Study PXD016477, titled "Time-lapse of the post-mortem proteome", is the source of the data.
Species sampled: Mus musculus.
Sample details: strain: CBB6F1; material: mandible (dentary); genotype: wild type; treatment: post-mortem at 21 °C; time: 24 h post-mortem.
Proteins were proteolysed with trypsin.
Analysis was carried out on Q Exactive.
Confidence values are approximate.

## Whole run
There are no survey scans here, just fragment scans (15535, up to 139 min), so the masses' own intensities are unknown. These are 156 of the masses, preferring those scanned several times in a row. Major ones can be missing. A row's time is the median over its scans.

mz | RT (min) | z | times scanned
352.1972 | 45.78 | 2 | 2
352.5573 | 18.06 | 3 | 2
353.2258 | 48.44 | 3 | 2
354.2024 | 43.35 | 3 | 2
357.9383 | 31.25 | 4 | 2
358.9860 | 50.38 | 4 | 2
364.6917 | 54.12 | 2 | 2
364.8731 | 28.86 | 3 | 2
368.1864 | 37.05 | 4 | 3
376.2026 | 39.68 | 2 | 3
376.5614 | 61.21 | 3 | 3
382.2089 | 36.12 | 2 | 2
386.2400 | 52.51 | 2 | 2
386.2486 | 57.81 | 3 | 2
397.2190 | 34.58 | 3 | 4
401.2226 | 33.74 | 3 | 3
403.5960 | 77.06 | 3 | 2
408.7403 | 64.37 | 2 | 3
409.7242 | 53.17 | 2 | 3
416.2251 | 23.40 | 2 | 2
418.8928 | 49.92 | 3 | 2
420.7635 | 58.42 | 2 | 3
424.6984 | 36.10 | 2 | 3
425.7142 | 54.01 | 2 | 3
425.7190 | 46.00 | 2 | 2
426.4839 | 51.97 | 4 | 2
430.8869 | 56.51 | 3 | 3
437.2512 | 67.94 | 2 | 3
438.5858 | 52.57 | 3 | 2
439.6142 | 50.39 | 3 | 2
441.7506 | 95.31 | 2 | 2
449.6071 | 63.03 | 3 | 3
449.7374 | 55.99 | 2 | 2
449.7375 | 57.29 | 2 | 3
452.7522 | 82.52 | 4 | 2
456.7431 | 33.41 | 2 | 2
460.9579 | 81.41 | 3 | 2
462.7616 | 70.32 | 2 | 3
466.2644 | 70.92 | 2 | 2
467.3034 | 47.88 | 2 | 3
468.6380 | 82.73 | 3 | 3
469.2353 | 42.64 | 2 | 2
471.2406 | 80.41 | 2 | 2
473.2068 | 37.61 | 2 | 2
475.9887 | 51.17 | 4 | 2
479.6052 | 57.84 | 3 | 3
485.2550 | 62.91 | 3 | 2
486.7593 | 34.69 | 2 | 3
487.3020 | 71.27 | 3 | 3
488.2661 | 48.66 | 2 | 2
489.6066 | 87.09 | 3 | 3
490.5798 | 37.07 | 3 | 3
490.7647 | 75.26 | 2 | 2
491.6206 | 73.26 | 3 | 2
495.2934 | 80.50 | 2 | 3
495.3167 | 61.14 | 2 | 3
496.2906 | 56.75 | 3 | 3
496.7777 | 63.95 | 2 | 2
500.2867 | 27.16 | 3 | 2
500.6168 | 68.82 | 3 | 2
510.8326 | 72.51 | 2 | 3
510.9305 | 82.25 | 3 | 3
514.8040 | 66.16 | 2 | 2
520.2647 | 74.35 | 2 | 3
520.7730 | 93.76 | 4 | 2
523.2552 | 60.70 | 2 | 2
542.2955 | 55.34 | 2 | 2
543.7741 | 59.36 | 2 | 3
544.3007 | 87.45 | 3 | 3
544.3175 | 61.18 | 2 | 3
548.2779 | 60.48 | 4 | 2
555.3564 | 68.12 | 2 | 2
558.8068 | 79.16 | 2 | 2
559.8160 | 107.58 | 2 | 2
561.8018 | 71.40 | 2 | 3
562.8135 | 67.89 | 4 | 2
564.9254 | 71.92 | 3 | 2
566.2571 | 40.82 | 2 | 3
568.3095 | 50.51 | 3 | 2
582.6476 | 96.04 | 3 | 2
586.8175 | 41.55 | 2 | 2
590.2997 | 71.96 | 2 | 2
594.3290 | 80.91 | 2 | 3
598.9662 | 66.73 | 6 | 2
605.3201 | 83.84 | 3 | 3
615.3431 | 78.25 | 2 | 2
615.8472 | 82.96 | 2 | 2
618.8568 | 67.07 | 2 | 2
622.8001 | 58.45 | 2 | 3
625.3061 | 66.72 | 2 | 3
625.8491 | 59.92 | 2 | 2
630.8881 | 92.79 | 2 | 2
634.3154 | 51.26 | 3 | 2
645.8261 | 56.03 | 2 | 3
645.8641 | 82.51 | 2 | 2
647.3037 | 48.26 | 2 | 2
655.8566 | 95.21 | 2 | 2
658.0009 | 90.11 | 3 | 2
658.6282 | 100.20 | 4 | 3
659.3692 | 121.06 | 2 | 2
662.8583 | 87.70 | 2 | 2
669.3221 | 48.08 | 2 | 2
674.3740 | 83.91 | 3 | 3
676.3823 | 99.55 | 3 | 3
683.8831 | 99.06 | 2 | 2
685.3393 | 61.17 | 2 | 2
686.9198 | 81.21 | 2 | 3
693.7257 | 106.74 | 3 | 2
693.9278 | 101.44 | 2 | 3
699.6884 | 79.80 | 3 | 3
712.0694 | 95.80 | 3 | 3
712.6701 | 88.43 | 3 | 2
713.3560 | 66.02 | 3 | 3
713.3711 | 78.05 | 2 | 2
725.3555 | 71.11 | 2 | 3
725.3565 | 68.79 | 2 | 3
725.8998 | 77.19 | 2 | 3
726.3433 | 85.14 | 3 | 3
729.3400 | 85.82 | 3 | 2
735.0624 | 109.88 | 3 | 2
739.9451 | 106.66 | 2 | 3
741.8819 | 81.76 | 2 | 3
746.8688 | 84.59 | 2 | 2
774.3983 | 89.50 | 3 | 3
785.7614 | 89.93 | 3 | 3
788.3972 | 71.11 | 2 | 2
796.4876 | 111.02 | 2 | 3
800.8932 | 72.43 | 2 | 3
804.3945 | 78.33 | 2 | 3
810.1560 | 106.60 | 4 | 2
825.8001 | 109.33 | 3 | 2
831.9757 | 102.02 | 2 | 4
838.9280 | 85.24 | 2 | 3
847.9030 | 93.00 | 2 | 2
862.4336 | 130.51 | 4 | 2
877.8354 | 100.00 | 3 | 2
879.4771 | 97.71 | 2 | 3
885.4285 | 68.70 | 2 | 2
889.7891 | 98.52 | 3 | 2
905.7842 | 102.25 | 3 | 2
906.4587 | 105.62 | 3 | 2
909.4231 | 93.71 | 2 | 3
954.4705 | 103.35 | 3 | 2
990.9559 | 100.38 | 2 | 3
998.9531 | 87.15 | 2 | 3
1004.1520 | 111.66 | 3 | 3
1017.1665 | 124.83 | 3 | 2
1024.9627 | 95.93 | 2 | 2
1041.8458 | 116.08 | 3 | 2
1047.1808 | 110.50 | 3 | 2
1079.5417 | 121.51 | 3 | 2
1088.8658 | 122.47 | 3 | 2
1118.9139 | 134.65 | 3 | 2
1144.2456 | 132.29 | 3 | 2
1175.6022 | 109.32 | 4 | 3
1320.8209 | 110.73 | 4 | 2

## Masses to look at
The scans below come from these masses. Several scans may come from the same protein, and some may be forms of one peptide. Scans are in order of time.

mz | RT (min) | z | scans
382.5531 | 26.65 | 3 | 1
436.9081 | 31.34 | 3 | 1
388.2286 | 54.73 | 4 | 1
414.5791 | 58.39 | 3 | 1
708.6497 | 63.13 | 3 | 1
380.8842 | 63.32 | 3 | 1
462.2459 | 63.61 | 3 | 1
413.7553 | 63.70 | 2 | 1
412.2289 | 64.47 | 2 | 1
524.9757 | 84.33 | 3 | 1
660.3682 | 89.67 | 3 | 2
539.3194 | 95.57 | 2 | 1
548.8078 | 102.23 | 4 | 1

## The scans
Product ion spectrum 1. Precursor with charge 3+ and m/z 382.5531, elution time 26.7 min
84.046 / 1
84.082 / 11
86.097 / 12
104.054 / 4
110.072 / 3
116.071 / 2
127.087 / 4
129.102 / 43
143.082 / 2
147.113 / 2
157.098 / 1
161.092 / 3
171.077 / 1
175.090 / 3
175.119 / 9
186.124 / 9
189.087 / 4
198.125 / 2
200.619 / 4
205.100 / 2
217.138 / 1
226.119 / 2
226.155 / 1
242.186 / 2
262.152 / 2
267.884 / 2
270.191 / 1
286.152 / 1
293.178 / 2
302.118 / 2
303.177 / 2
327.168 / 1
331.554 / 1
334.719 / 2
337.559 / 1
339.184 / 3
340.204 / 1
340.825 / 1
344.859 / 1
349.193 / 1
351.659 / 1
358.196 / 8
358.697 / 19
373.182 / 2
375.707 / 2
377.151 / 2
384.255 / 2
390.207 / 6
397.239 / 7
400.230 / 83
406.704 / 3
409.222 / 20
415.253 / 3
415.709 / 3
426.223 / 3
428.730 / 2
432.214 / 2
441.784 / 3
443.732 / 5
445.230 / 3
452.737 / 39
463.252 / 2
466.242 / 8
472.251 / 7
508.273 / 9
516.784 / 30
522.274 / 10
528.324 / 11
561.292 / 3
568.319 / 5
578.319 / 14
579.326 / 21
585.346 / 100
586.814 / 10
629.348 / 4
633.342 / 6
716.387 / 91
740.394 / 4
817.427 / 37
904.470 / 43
Assignments: 175.119 -> y1; 303.177 -> y2; 400.230 -> y3; 200.619 -> y3^2; 528.324 -> y4; 585.346 -> y5; 293.178 -> y5^2; 716.387 -> y6; 358.697 -> y6^2; 817.427 -> y7; 409.222 -> y7^2; 904.470 -> y8; 452.737 -> y8^2; 516.784 -> y9^2; 344.859 -> y9^3; 242.186 -> b2; 286.152 -> y2-NH3; 568.319 -> y5-NH3; 443.732 -> y8-H2O^2; 508.273 -> y9-NH3^2; 161.092 -> internal-ST-CO; 171.077 -> internal-ST-H2O; 186.124 -> internal-GK; 189.087 -> internal-ST; 198.125 -> internal-PQ-CO; 226.119 -> internal-PQ; 226.155 -> internal-KP; 377.151 -> internal-STMG; 84.082 -> immonium K-NH3; 86.097 -> immonium L/I; 104.054 -> immonium M
Likeliest peptide: IKSTMGKPQR
How sure: 99%
Competing matches: n/a
From: Large ribosomal subunit protein uL1 (Rpl10a, P53026)

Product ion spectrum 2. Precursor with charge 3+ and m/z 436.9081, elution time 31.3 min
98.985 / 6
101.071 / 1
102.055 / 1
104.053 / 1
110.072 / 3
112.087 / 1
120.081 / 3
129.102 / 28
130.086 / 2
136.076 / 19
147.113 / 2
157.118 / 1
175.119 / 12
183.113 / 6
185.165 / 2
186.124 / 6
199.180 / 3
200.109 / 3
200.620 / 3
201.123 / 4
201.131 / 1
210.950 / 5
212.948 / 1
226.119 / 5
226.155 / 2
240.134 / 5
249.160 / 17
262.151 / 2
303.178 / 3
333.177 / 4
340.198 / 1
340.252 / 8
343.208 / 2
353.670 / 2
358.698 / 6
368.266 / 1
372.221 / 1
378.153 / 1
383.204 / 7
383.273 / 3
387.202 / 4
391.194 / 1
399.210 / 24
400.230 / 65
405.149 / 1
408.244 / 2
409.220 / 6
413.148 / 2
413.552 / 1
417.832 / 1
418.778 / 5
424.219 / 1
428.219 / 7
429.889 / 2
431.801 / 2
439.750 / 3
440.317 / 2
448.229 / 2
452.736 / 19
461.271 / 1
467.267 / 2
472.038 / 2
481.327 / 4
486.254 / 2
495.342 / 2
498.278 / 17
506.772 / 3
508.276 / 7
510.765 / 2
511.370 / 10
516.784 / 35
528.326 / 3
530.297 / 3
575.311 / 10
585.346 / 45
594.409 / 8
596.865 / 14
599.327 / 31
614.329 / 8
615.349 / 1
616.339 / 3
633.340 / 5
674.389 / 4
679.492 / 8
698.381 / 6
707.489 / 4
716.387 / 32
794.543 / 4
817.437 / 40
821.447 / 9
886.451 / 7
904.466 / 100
Against scan 1, this peptide measures about 163.07 Da heavier. Recurring here: that scan's y5, y6, y6^2, y7, y7^2, y8, y8^2 and y9^2.
Assignments: 175.119 -> y1; 303.178 -> y2; 400.230 -> y3; 200.620 -> y3^2; 528.326 -> y4; 585.346 -> y5; 716.387 -> y6; 358.698 -> y6^2; 817.437 -> y7; 409.220 -> y7^2; 904.466 -> y8; 452.736 -> y8^2; 516.784 -> y9^2; 383.204 -> y3-NH3; 886.451 -> y8-H2O; 508.276 -> y9-NH3^2; 249.160 -> a2; 186.124 -> internal-GK; 226.119 -> internal-PQ; 226.155 -> internal-KP; 101.071 -> immonium Q; 104.053 -> immonium M; 112.087 -> immonium R-NH3; 136.076 -> immonium Y
Likeliest peptide: YIKSTMGKPQR
How sure: 99%
Competing matches: n/a
From: Large ribosomal subunit protein uL1 (Rpl10a, P53026)

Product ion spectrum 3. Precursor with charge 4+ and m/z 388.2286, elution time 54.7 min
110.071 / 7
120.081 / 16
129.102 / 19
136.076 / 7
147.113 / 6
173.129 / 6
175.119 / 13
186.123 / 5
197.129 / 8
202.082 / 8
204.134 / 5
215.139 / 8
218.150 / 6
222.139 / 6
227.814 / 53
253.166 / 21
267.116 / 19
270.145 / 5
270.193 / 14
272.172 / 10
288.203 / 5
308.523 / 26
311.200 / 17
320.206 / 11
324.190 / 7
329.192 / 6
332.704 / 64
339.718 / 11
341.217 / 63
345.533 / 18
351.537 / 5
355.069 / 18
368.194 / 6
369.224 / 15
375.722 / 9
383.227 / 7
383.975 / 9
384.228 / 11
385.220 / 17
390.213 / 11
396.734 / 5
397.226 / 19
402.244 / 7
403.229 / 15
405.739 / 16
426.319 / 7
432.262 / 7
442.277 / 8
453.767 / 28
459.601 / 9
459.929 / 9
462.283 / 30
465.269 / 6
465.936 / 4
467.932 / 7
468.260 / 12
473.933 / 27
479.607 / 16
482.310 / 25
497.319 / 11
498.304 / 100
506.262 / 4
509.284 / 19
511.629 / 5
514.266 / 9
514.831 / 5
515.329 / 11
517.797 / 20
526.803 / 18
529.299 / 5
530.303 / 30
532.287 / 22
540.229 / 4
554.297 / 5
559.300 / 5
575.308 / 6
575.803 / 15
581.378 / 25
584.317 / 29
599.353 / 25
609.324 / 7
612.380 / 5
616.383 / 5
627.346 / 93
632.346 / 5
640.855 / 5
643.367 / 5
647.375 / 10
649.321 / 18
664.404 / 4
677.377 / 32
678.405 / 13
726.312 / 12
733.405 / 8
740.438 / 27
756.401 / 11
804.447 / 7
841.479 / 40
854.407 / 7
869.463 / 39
Assignments: 175.119 -> y1; 272.172 -> y2; 341.217 -> y5^2; 227.814 -> y5^3; 405.739 -> y6^2; 462.283 -> y7^2; 308.523 -> y7^3; 526.803 -> y8^2; 351.537 -> y8^3; 584.317 -> y9^2; 640.855 -> y10^2; 479.607 -> y11^3; 270.193 -> b2; 498.304 -> b4; 627.346 -> b5; 740.438 -> b6; 664.404 -> y5-NH3; 332.704 -> y5-NH3^2; 396.734 -> y6-H2O^2; 397.226 -> y6-NH3^2; 453.767 -> y7-NH3^2; 517.797 -> y8-H2O^2; 575.308 -> y9-H2O^2; 575.803 -> y9-NH3^2; 632.346 -> y10-NH3^2; 253.166 -> b2-NH3; 599.353 -> a5; 383.975 -> precursor-NH3^4; 385.220 -> internal-RID; 514.266 -> internal-RIDE; 384.228 -> precursor-NH3^4 isotope
Likeliest peptide: IRIDELEPRRPR
How sure: 99%
Competing matches: n/a
From: Neutral alpha-glucosidase AB (Ganab, Q8BHN3)

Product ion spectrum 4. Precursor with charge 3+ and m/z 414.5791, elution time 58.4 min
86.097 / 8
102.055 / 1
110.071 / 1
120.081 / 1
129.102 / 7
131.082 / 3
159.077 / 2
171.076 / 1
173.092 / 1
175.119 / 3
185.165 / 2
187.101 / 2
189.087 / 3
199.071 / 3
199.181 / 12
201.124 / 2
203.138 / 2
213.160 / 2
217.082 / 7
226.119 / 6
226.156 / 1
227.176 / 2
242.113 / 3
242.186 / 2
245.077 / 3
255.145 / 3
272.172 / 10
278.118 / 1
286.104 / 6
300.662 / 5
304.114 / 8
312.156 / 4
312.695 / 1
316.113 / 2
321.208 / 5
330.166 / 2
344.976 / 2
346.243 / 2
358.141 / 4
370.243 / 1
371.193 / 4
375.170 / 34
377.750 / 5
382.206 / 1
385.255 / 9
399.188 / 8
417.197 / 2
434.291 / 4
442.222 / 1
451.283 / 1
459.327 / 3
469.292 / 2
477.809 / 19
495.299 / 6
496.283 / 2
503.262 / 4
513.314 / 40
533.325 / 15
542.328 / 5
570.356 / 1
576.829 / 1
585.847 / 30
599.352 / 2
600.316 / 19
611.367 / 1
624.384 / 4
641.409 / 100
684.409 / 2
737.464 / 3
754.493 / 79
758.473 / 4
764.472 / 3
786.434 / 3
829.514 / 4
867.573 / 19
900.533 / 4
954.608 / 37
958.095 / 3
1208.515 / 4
Assignments: 175.119 -> y1; 272.172 -> y2; 385.255 -> y3; 513.314 -> y4; 641.409 -> y5; 321.208 -> y5^2; 754.493 -> y6; 377.750 -> y6^2; 867.573 -> y7; 434.291 -> y7^2; 954.608 -> y8; 477.809 -> y8^2; 542.328 -> y9^2; 585.847 -> y10^2; 159.077 -> b2; 255.145 -> y2-NH3; 496.283 -> y4-NH3; 624.384 -> y5-NH3; 312.695 -> y5-NH3^2; 737.464 -> y6-NH3; 469.292 -> y8-NH3^2; 533.325 -> y9-H2O^2; 131.082 -> a2; 189.087 -> internal-SE-CO; 199.071 -> internal-SE-H2O; 199.181 -> internal-LI-CO; 201.124 -> internal-SL; 217.082 -> internal-SE; 227.176 -> internal-LI; 242.186 -> internal-IK; 286.104 -> internal-SES-H2O; 304.114 -> internal-SES; 312.156 -> internal-ESL-H2O; 330.166 -> internal-ESL; 370.243 -> internal-IKQ; 417.197 -> internal-SESL; 86.097 -> immonium L/I; 102.055 -> immonium E
Likeliest peptide: ASESLIKQIPR
How sure: 99%
Competing matches: n/a
From: Large ribosomal subunit protein uL1 (Rpl10a, P53026)

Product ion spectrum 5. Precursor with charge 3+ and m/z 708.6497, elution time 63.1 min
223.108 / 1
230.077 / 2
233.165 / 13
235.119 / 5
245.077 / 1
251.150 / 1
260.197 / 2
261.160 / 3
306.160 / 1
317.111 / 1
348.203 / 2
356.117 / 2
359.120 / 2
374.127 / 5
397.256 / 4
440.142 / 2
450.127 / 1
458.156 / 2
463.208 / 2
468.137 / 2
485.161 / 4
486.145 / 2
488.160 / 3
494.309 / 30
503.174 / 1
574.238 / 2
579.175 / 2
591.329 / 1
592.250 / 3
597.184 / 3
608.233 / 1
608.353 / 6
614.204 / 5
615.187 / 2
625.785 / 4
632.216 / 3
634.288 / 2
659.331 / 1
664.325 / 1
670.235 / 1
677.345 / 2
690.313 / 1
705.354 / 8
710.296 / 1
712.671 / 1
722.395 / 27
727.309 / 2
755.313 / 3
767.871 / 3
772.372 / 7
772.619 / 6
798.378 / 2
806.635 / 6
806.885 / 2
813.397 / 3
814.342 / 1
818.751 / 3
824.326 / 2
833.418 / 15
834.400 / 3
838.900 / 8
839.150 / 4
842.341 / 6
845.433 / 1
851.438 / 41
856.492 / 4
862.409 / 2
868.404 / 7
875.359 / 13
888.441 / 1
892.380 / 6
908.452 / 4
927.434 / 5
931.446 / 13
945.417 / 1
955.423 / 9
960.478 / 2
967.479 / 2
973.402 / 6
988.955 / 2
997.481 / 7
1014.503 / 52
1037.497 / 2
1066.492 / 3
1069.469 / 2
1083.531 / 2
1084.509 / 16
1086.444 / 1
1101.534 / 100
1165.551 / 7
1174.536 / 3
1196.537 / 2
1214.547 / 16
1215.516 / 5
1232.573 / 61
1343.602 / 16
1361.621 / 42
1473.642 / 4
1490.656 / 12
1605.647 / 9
Assignments: 260.197 -> y2; 397.256 -> y3; 494.309 -> y4; 608.353 -> y5; 722.395 -> y6; 851.438 -> y7; 1014.503 -> y8; 1101.534 -> y9; 1232.573 -> y10; 1361.621 -> y11; 1490.656 -> y12; 261.160 -> b2; 634.288 -> b6; 591.329 -> y5-NH3; 997.481 -> y8-NH3; 1083.531 -> y9-H2O; 1084.509 -> y9-NH3; 1343.602 -> y11-H2O; 1473.642 -> y12-NH3; 233.165 -> a2; 230.077 -> internal-ND; 235.119 -> internal-PH; 245.077 -> internal-DE; 251.150 -> internal-HI; 317.111 -> internal-SND; 348.203 -> internal-PHI; 359.120 -> internal-NDE; 463.208 -> internal-NNPH; 488.160 -> internal-NDEE
Likeliest peptide: FLGSNDEEMSYENNPHIK
How sure: 99%
Competing matches: n/a
From: Collagen alpha-1(XI) chain (Col11a1, Q61245)

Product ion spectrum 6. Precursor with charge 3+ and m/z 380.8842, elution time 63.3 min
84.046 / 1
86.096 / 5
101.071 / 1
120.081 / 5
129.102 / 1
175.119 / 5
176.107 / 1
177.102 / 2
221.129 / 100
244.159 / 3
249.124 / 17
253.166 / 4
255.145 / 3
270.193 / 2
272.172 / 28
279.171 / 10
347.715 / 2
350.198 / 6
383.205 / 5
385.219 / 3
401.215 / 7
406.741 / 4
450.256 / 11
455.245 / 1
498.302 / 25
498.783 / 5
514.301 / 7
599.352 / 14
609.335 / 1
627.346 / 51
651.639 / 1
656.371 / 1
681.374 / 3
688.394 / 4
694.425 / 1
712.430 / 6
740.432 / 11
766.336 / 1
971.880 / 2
Compared with scan 3, the neutral mass is about 409.25 Da lighter. Recurring here: scan 3's b2, b4, b5, b6, y1 and y2.
Assignments: 175.119 -> y1; 272.172 -> y2; 401.215 -> y3; 514.301 -> y4; 270.193 -> b2; 498.302 -> b4; 627.346 -> b5; 740.432 -> b6; 255.145 -> y2-NH3; 383.205 -> y3-H2O; 253.166 -> b2-NH3; 609.335 -> b5-H2O; 599.352 -> a5; 385.219 -> internal-RID; 84.046 -> immonium E-H2O; 86.096 -> immonium L/I
Likeliest peptide: IRIDELEPR
How sure: 99%
Competing matches: n/a
From: Neutral alpha-glucosidase AB (Ganab, Q8BHN3)

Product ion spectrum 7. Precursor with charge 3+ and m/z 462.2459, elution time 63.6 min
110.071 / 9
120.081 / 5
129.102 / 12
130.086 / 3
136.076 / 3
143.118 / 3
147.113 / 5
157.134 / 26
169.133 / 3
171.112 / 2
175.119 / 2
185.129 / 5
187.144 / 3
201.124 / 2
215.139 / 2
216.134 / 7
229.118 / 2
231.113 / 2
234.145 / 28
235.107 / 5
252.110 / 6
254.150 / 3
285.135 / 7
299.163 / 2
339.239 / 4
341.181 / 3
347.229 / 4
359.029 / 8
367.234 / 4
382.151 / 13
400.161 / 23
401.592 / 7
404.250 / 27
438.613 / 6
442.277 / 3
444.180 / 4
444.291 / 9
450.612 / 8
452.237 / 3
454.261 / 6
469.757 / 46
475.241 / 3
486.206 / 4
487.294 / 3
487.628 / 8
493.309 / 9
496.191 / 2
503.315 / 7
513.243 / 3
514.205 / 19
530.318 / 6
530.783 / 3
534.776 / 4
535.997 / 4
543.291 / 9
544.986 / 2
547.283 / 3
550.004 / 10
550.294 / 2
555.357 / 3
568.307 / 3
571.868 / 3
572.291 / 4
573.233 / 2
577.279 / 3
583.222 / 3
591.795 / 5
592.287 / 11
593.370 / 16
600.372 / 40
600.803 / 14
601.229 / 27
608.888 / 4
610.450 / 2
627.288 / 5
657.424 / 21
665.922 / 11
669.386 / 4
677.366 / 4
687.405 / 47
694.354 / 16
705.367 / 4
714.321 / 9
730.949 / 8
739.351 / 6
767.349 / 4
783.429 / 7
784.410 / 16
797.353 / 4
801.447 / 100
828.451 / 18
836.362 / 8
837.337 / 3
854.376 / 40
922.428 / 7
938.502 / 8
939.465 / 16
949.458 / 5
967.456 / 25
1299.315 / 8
Assignments: 147.113 -> y1; 234.145 -> y2; 347.229 -> y3; 404.250 -> y4; 503.315 -> y5; 600.372 -> y6; 687.405 -> y7; 801.447 -> y8; 938.502 -> y9; 469.757 -> y9^2; 543.291 -> y10^2; 600.803 -> y11^2; 185.129 -> b2; 129.102 -> y1-H2O; 130.086 -> y1-NH3; 216.134 -> y2-H2O; 783.429 -> y8-H2O; 534.776 -> y10-NH3^2; 591.795 -> y11-H2O^2; 592.287 -> y11-NH3^2; 767.349 -> b7-H2O; 157.134 -> a2; 143.118 -> internal-GI-CO; 171.112 -> internal-GI; 201.124 -> internal-IS; 229.118 -> internal-LD; 252.110 -> internal-HN; 254.150 -> internal-PVG; 285.135 -> internal-FH; 341.181 -> internal-SPVG; 367.234 -> internal-PVGI; 400.161 -> internal-DFH; 513.243 -> internal-LDFH; 514.205 -> internal-DFHN; 110.071 -> immonium H; 120.081 -> immonium F
Likeliest peptide: ALDFHNSPVGISK
How sure: 99%
Competing matches: n/a
From: Collagen alpha-1(XI) chain (Col11a1, Q61245)

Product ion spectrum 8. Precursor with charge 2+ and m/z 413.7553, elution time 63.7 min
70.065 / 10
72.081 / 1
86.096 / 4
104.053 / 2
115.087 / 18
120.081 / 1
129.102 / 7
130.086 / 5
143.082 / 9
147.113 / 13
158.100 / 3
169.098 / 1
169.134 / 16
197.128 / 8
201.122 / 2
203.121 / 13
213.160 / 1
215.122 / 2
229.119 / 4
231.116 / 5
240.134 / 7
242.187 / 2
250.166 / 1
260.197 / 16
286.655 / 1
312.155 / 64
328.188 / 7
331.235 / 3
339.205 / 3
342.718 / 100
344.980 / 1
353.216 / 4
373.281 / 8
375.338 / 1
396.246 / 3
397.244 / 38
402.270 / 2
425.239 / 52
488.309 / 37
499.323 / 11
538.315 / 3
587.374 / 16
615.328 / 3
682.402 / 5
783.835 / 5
Assignments: 147.113 -> y1; 260.197 -> y2; 373.281 -> y3; 488.309 -> y4; 587.374 -> y5; 342.718 -> y6^2; 143.082 -> b2; 240.134 -> b3; 339.205 -> b4; 129.102 -> y1-H2O; 130.086 -> y1-NH3; 242.187 -> y2-H2O; 115.087 -> a2; 169.098 -> internal-AP; 169.134 -> internal-PV-CO; 197.128 -> internal-PV; 201.122 -> internal-DI-CO; 229.119 -> internal-DI; 312.155 -> internal-PVD; 328.188 -> internal-VDI; 425.239 -> internal-PVDI; 70.065 -> immonium P; 72.081 -> immonium V; 86.096 -> immonium L/I
Likeliest peptide: AAPVDILK
How sure: 99%
Competing matches: n/a
From: Collagen alpha-1(XI) chain (Col11a1, Q61245)

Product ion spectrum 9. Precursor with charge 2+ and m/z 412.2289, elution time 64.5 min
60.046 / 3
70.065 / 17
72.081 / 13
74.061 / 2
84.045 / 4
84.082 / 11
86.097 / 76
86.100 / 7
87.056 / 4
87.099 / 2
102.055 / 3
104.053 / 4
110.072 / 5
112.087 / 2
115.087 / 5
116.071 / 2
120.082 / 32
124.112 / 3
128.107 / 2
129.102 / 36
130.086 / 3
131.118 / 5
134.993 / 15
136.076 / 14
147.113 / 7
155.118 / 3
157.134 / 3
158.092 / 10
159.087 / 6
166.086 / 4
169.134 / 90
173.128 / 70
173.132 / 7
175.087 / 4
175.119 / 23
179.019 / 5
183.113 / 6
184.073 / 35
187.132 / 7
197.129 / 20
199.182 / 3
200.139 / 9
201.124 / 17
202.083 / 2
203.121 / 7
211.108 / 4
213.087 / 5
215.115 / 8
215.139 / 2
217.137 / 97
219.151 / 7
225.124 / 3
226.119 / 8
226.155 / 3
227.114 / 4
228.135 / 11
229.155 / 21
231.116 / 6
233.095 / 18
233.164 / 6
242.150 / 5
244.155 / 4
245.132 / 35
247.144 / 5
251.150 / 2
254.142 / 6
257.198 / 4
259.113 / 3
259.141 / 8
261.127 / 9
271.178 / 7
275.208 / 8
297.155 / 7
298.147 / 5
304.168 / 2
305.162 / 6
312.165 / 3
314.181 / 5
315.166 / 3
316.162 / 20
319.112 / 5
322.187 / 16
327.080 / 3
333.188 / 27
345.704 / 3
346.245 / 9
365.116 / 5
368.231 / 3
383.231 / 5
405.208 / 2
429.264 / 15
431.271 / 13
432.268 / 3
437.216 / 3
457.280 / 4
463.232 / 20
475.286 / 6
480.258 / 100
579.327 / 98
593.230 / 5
Assignments: 175.119 -> y1; 333.188 -> y3; 480.258 -> y4; 579.327 -> y5; 245.132 -> b2; 158.092 -> y1-NH3; 259.141 -> y2-NH3; 316.162 -> y3-NH3; 463.232 -> y4-NH3; 217.137 -> a2; 203.121 -> internal-MV-CO; 219.151 -> internal-VF-CO; 231.116 -> internal-MV; 247.144 -> internal-VF; 304.168 -> internal-VFG; 72.081 -> immonium V; 74.061 -> immonium T; 86.097 -> immonium L/I; 104.053 -> immonium M; 112.087 -> immonium R-NH3; 120.082 -> immonium F; 87.099 -> immonium L/I isotope
Likeliest peptide: IMVFGTR
How sure: 90%
Competing matches: n/a
From: Collagen alpha-1(XI) chain (Col11a1, Q61245)

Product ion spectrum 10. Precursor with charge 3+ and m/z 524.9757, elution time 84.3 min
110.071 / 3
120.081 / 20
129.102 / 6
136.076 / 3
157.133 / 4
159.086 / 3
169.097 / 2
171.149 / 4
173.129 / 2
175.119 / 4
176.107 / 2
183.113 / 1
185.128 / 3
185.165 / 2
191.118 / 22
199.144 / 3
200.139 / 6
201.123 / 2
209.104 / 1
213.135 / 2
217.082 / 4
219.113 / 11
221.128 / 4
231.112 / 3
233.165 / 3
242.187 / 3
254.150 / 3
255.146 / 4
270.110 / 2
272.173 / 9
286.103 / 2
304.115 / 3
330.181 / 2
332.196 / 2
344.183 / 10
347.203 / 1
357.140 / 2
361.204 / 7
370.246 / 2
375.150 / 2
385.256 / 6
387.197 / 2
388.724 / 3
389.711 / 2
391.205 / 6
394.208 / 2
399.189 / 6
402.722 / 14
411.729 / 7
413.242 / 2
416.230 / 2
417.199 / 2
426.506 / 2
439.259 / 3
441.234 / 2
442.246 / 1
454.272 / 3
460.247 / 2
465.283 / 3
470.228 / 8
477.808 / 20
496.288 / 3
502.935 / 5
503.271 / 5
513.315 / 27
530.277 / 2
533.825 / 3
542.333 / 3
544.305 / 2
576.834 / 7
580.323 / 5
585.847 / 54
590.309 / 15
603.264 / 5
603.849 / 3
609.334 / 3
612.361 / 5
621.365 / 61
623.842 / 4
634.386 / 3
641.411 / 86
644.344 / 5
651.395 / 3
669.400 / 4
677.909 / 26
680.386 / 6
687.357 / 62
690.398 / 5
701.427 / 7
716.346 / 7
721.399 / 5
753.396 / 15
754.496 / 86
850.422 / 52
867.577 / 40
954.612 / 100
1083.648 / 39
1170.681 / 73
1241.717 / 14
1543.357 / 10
Against scan 4, the neutral mass is about 331.19 Da heavier. Shared peaks include scan 4's y4, y5, y6, y7, y8, y8^2, y9^2 and y10^2.
Assignments: 175.119 -> y1; 272.173 -> y2; 385.256 -> y3; 513.315 -> y4; 641.411 -> y5; 754.496 -> y6; 867.577 -> y7; 954.612 -> y8; 477.808 -> y8^2; 1083.648 -> y9; 542.333 -> y9^2; 1170.681 -> y10; 585.847 -> y10^2; 1241.717 -> y11; 621.365 -> y11^2; 677.909 -> y12^2; 219.113 -> b2; 332.196 -> b3; 255.146 -> y2-NH3; 496.288 -> y4-NH3; 576.834 -> y10-H2O^2; 612.361 -> y11-H2O^2; 669.400 -> y12-NH3^2; 191.118 -> a2; 157.133 -> internal-LA-CO; 173.129 -> internal-SL-CO; 183.113 -> internal-SL-H2O; 185.128 -> internal-LA; 201.123 -> internal-SL; 217.082 -> internal-SE; 242.187 -> internal-IK; 286.103 -> internal-SES-H2O; 304.115 -> internal-SES; 370.246 -> internal-IKQ; 375.150 -> internal-ASES; 417.199 -> internal-SESL; 120.081 -> immonium F
Likeliest peptide: AFLASESLIKQIPR
How sure: 99%
Competing matches: n/a
From: Large ribosomal subunit protein uL1 (Rpl10a, P53026)

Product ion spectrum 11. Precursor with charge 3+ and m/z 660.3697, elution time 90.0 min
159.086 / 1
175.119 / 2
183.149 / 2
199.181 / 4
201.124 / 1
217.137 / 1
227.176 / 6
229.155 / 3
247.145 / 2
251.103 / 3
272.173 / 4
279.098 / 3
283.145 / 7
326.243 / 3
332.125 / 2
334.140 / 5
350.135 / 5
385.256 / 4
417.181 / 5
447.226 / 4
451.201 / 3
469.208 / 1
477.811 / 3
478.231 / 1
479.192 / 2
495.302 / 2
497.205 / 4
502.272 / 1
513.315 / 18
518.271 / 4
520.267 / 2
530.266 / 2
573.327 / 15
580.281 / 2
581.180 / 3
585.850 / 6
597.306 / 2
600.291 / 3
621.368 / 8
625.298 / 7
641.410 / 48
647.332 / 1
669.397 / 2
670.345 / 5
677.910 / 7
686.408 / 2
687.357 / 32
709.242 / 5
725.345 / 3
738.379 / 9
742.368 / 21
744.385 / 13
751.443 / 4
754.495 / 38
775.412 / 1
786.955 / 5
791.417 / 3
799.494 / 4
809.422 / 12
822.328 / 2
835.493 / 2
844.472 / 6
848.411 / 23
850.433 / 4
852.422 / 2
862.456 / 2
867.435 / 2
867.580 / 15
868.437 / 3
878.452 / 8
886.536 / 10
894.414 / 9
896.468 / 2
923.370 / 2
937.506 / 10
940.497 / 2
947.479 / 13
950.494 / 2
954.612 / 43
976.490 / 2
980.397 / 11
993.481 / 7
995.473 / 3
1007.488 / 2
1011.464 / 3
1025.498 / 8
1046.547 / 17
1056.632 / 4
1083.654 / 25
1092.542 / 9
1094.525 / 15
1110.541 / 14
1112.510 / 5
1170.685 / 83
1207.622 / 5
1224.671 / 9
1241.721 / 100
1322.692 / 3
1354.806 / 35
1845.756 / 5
Compared with scan 10, the neutral mass is about 406.18 Da heavier. Shared peaks include that scan's y8, y8^2, y9, y10, y10^2, y11, y11^2 and y12^2. Shifted by that mass: that scan's b2 to 625.298 (b5 here), b3 to 738.379 (b6 here).
Assignments: 175.119 -> y1; 272.173 -> y2; 385.256 -> y3; 513.315 -> y4; 641.410 -> y5; 754.495 -> y6; 867.580 -> y7; 954.612 -> y8; 477.811 -> y8^2; 1083.654 -> y9; 1170.685 -> y10; 585.850 -> y10^2; 1241.721 -> y11; 621.368 -> y11^2; 1354.806 -> y12; 677.910 -> y12^2; 751.443 -> y13^2; 786.955 -> y14^2; 844.472 -> y15^2; 478.231 -> b4; 625.298 -> b5; 738.379 -> b6; 809.422 -> b7; 1025.498 -> b9; 495.302 -> y4-H2O; 669.397 -> y12-NH3^2; 791.417 -> b7-H2O; 878.452 -> b8-H2O; 1007.488 -> b9-H2O; 1094.525 -> b10-H2O; 597.306 -> a5; 199.181 -> internal-LI-CO; 201.124 -> internal-SL; 227.176 -> internal-LI; 251.103 -> internal-YD-CO; 279.098 -> internal-YD; 334.140 -> internal-DAF; 350.135 -> internal-YDA; 447.226 -> internal-DAFL; 497.205 -> internal-YDAF
Likeliest peptide: KYDAFLASESLIKQIPR
How sure: 99%
Competing matches: n/a
From: Large ribosomal subunit protein uL1 (Rpl10a, P53026)

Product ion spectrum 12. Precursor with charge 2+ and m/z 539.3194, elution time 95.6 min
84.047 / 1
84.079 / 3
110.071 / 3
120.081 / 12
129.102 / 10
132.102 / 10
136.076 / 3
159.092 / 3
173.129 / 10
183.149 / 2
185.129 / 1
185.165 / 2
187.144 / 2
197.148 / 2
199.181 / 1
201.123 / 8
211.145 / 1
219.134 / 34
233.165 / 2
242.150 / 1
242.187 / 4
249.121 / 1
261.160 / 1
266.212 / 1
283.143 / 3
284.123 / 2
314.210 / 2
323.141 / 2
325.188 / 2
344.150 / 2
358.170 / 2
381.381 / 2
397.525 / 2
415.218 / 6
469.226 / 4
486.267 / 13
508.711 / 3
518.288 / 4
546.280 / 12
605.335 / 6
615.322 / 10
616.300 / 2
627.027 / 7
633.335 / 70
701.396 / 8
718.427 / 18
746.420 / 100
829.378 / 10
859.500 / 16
Assignments: 132.102 -> y1; 219.134 -> y2; 486.267 -> b5; 633.335 -> b6; 746.420 -> b7; 859.500 -> b8; 201.123 -> y2-H2O; 314.210 -> y3-H2O; 615.322 -> b6-H2O; 718.427 -> a7; 233.165 -> internal-FL-CO; 261.160 -> internal-FL; 358.170 -> internal-GTQA; 120.081 -> immonium F
Likeliest peptide: KGTQAFLLSL
How sure: 99%
Competing matches: n/a
From: Collagen alpha-1(XI) chain (Col11a1, Q61245)

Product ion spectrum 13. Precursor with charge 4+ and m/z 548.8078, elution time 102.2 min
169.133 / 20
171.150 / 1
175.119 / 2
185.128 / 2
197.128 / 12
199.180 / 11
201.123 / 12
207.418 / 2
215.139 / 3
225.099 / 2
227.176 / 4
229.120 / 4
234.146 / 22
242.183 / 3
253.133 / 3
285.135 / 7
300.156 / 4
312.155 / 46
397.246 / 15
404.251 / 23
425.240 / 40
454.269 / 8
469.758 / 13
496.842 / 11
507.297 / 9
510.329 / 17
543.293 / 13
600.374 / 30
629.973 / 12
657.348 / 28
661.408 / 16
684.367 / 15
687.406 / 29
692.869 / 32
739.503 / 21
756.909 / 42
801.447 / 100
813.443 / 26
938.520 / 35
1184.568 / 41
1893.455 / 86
Against scan 7, this peptide measures about 807.49 Da heavier. Shared peaks include scan 7's y2, y4, y6, y7, y8, y9^2 and y10^2.
Assignments: 234.146 -> y2; 404.251 -> y4; 600.374 -> y6; 687.406 -> y7; 801.447 -> y8; 469.758 -> y9^2; 543.293 -> y10^2; 657.348 -> y12^2; 692.869 -> y13^2; 756.909 -> y14^2; 169.133 -> internal-PV-CO; 185.128 -> internal-AL; 197.128 -> internal-PV; 199.180 -> internal-IL-CO; 201.123 -> internal-IS; 227.176 -> internal-IL; 229.120 -> internal-DI; 285.135 -> internal-FH; 300.156 -> internal-ALD; 312.155 -> internal-PVD; 425.240 -> internal-PVDI; 454.269 -> internal-PVGIS
Likeliest peptide: AAPVDILKALDFHNSPVGISK
How sure: 99%
Competing matches: n/a
From: Collagen alpha-1(XI) chain (Col11a1, Q61245)

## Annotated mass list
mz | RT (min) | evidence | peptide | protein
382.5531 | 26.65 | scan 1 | IKSTMGKPQR | Rpl10a
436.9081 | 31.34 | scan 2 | YIKSTMGKPQR | Rpl10a
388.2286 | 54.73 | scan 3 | IRIDELEPRRPR | Ganab
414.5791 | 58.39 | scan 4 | ASESLIKQIPR | Rpl10a
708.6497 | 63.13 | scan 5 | FLGSNDEEMSYENNPHIK | Col11a1
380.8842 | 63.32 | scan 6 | IRIDELEPR | Ganab
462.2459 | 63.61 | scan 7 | ALDFHNSPVGISK | Col11a1
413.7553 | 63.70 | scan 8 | AAPVDILK | Col11a1
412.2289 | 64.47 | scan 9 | IMVFGTR | Col11a1
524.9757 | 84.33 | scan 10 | AFLASESLIKQIPR | Rpl10a
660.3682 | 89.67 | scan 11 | KYDAFLASESLIKQIPR | Rpl10a
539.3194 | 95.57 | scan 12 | KGTQAFLLSL | Col11a1
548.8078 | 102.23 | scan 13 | AAPVDILKALDFHNSPVGISK | Col11a1

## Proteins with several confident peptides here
- Scans 1, 2, 4, 10 and 11: 5 peptides of Large ribosomal subunit protein uL1 (Rpl10a, P53026). These scans cover residues 106-122 and 205-215 of its 217 residues.
- Scans 3 and 6: 2 peptides of Neutral alpha-glucosidase AB (Ganab, Q8BHN3). These scans cover residues 101-112 of its 944 residues.
- Scans 5, 7, 8, 9, 12 and 13: 6 peptides of Collagen alpha-1(XI) chain (Col11a1, Q61245). These scans cover residues 35-55, 108-117, 202-208 and 1732-1749 of its 1804 residues.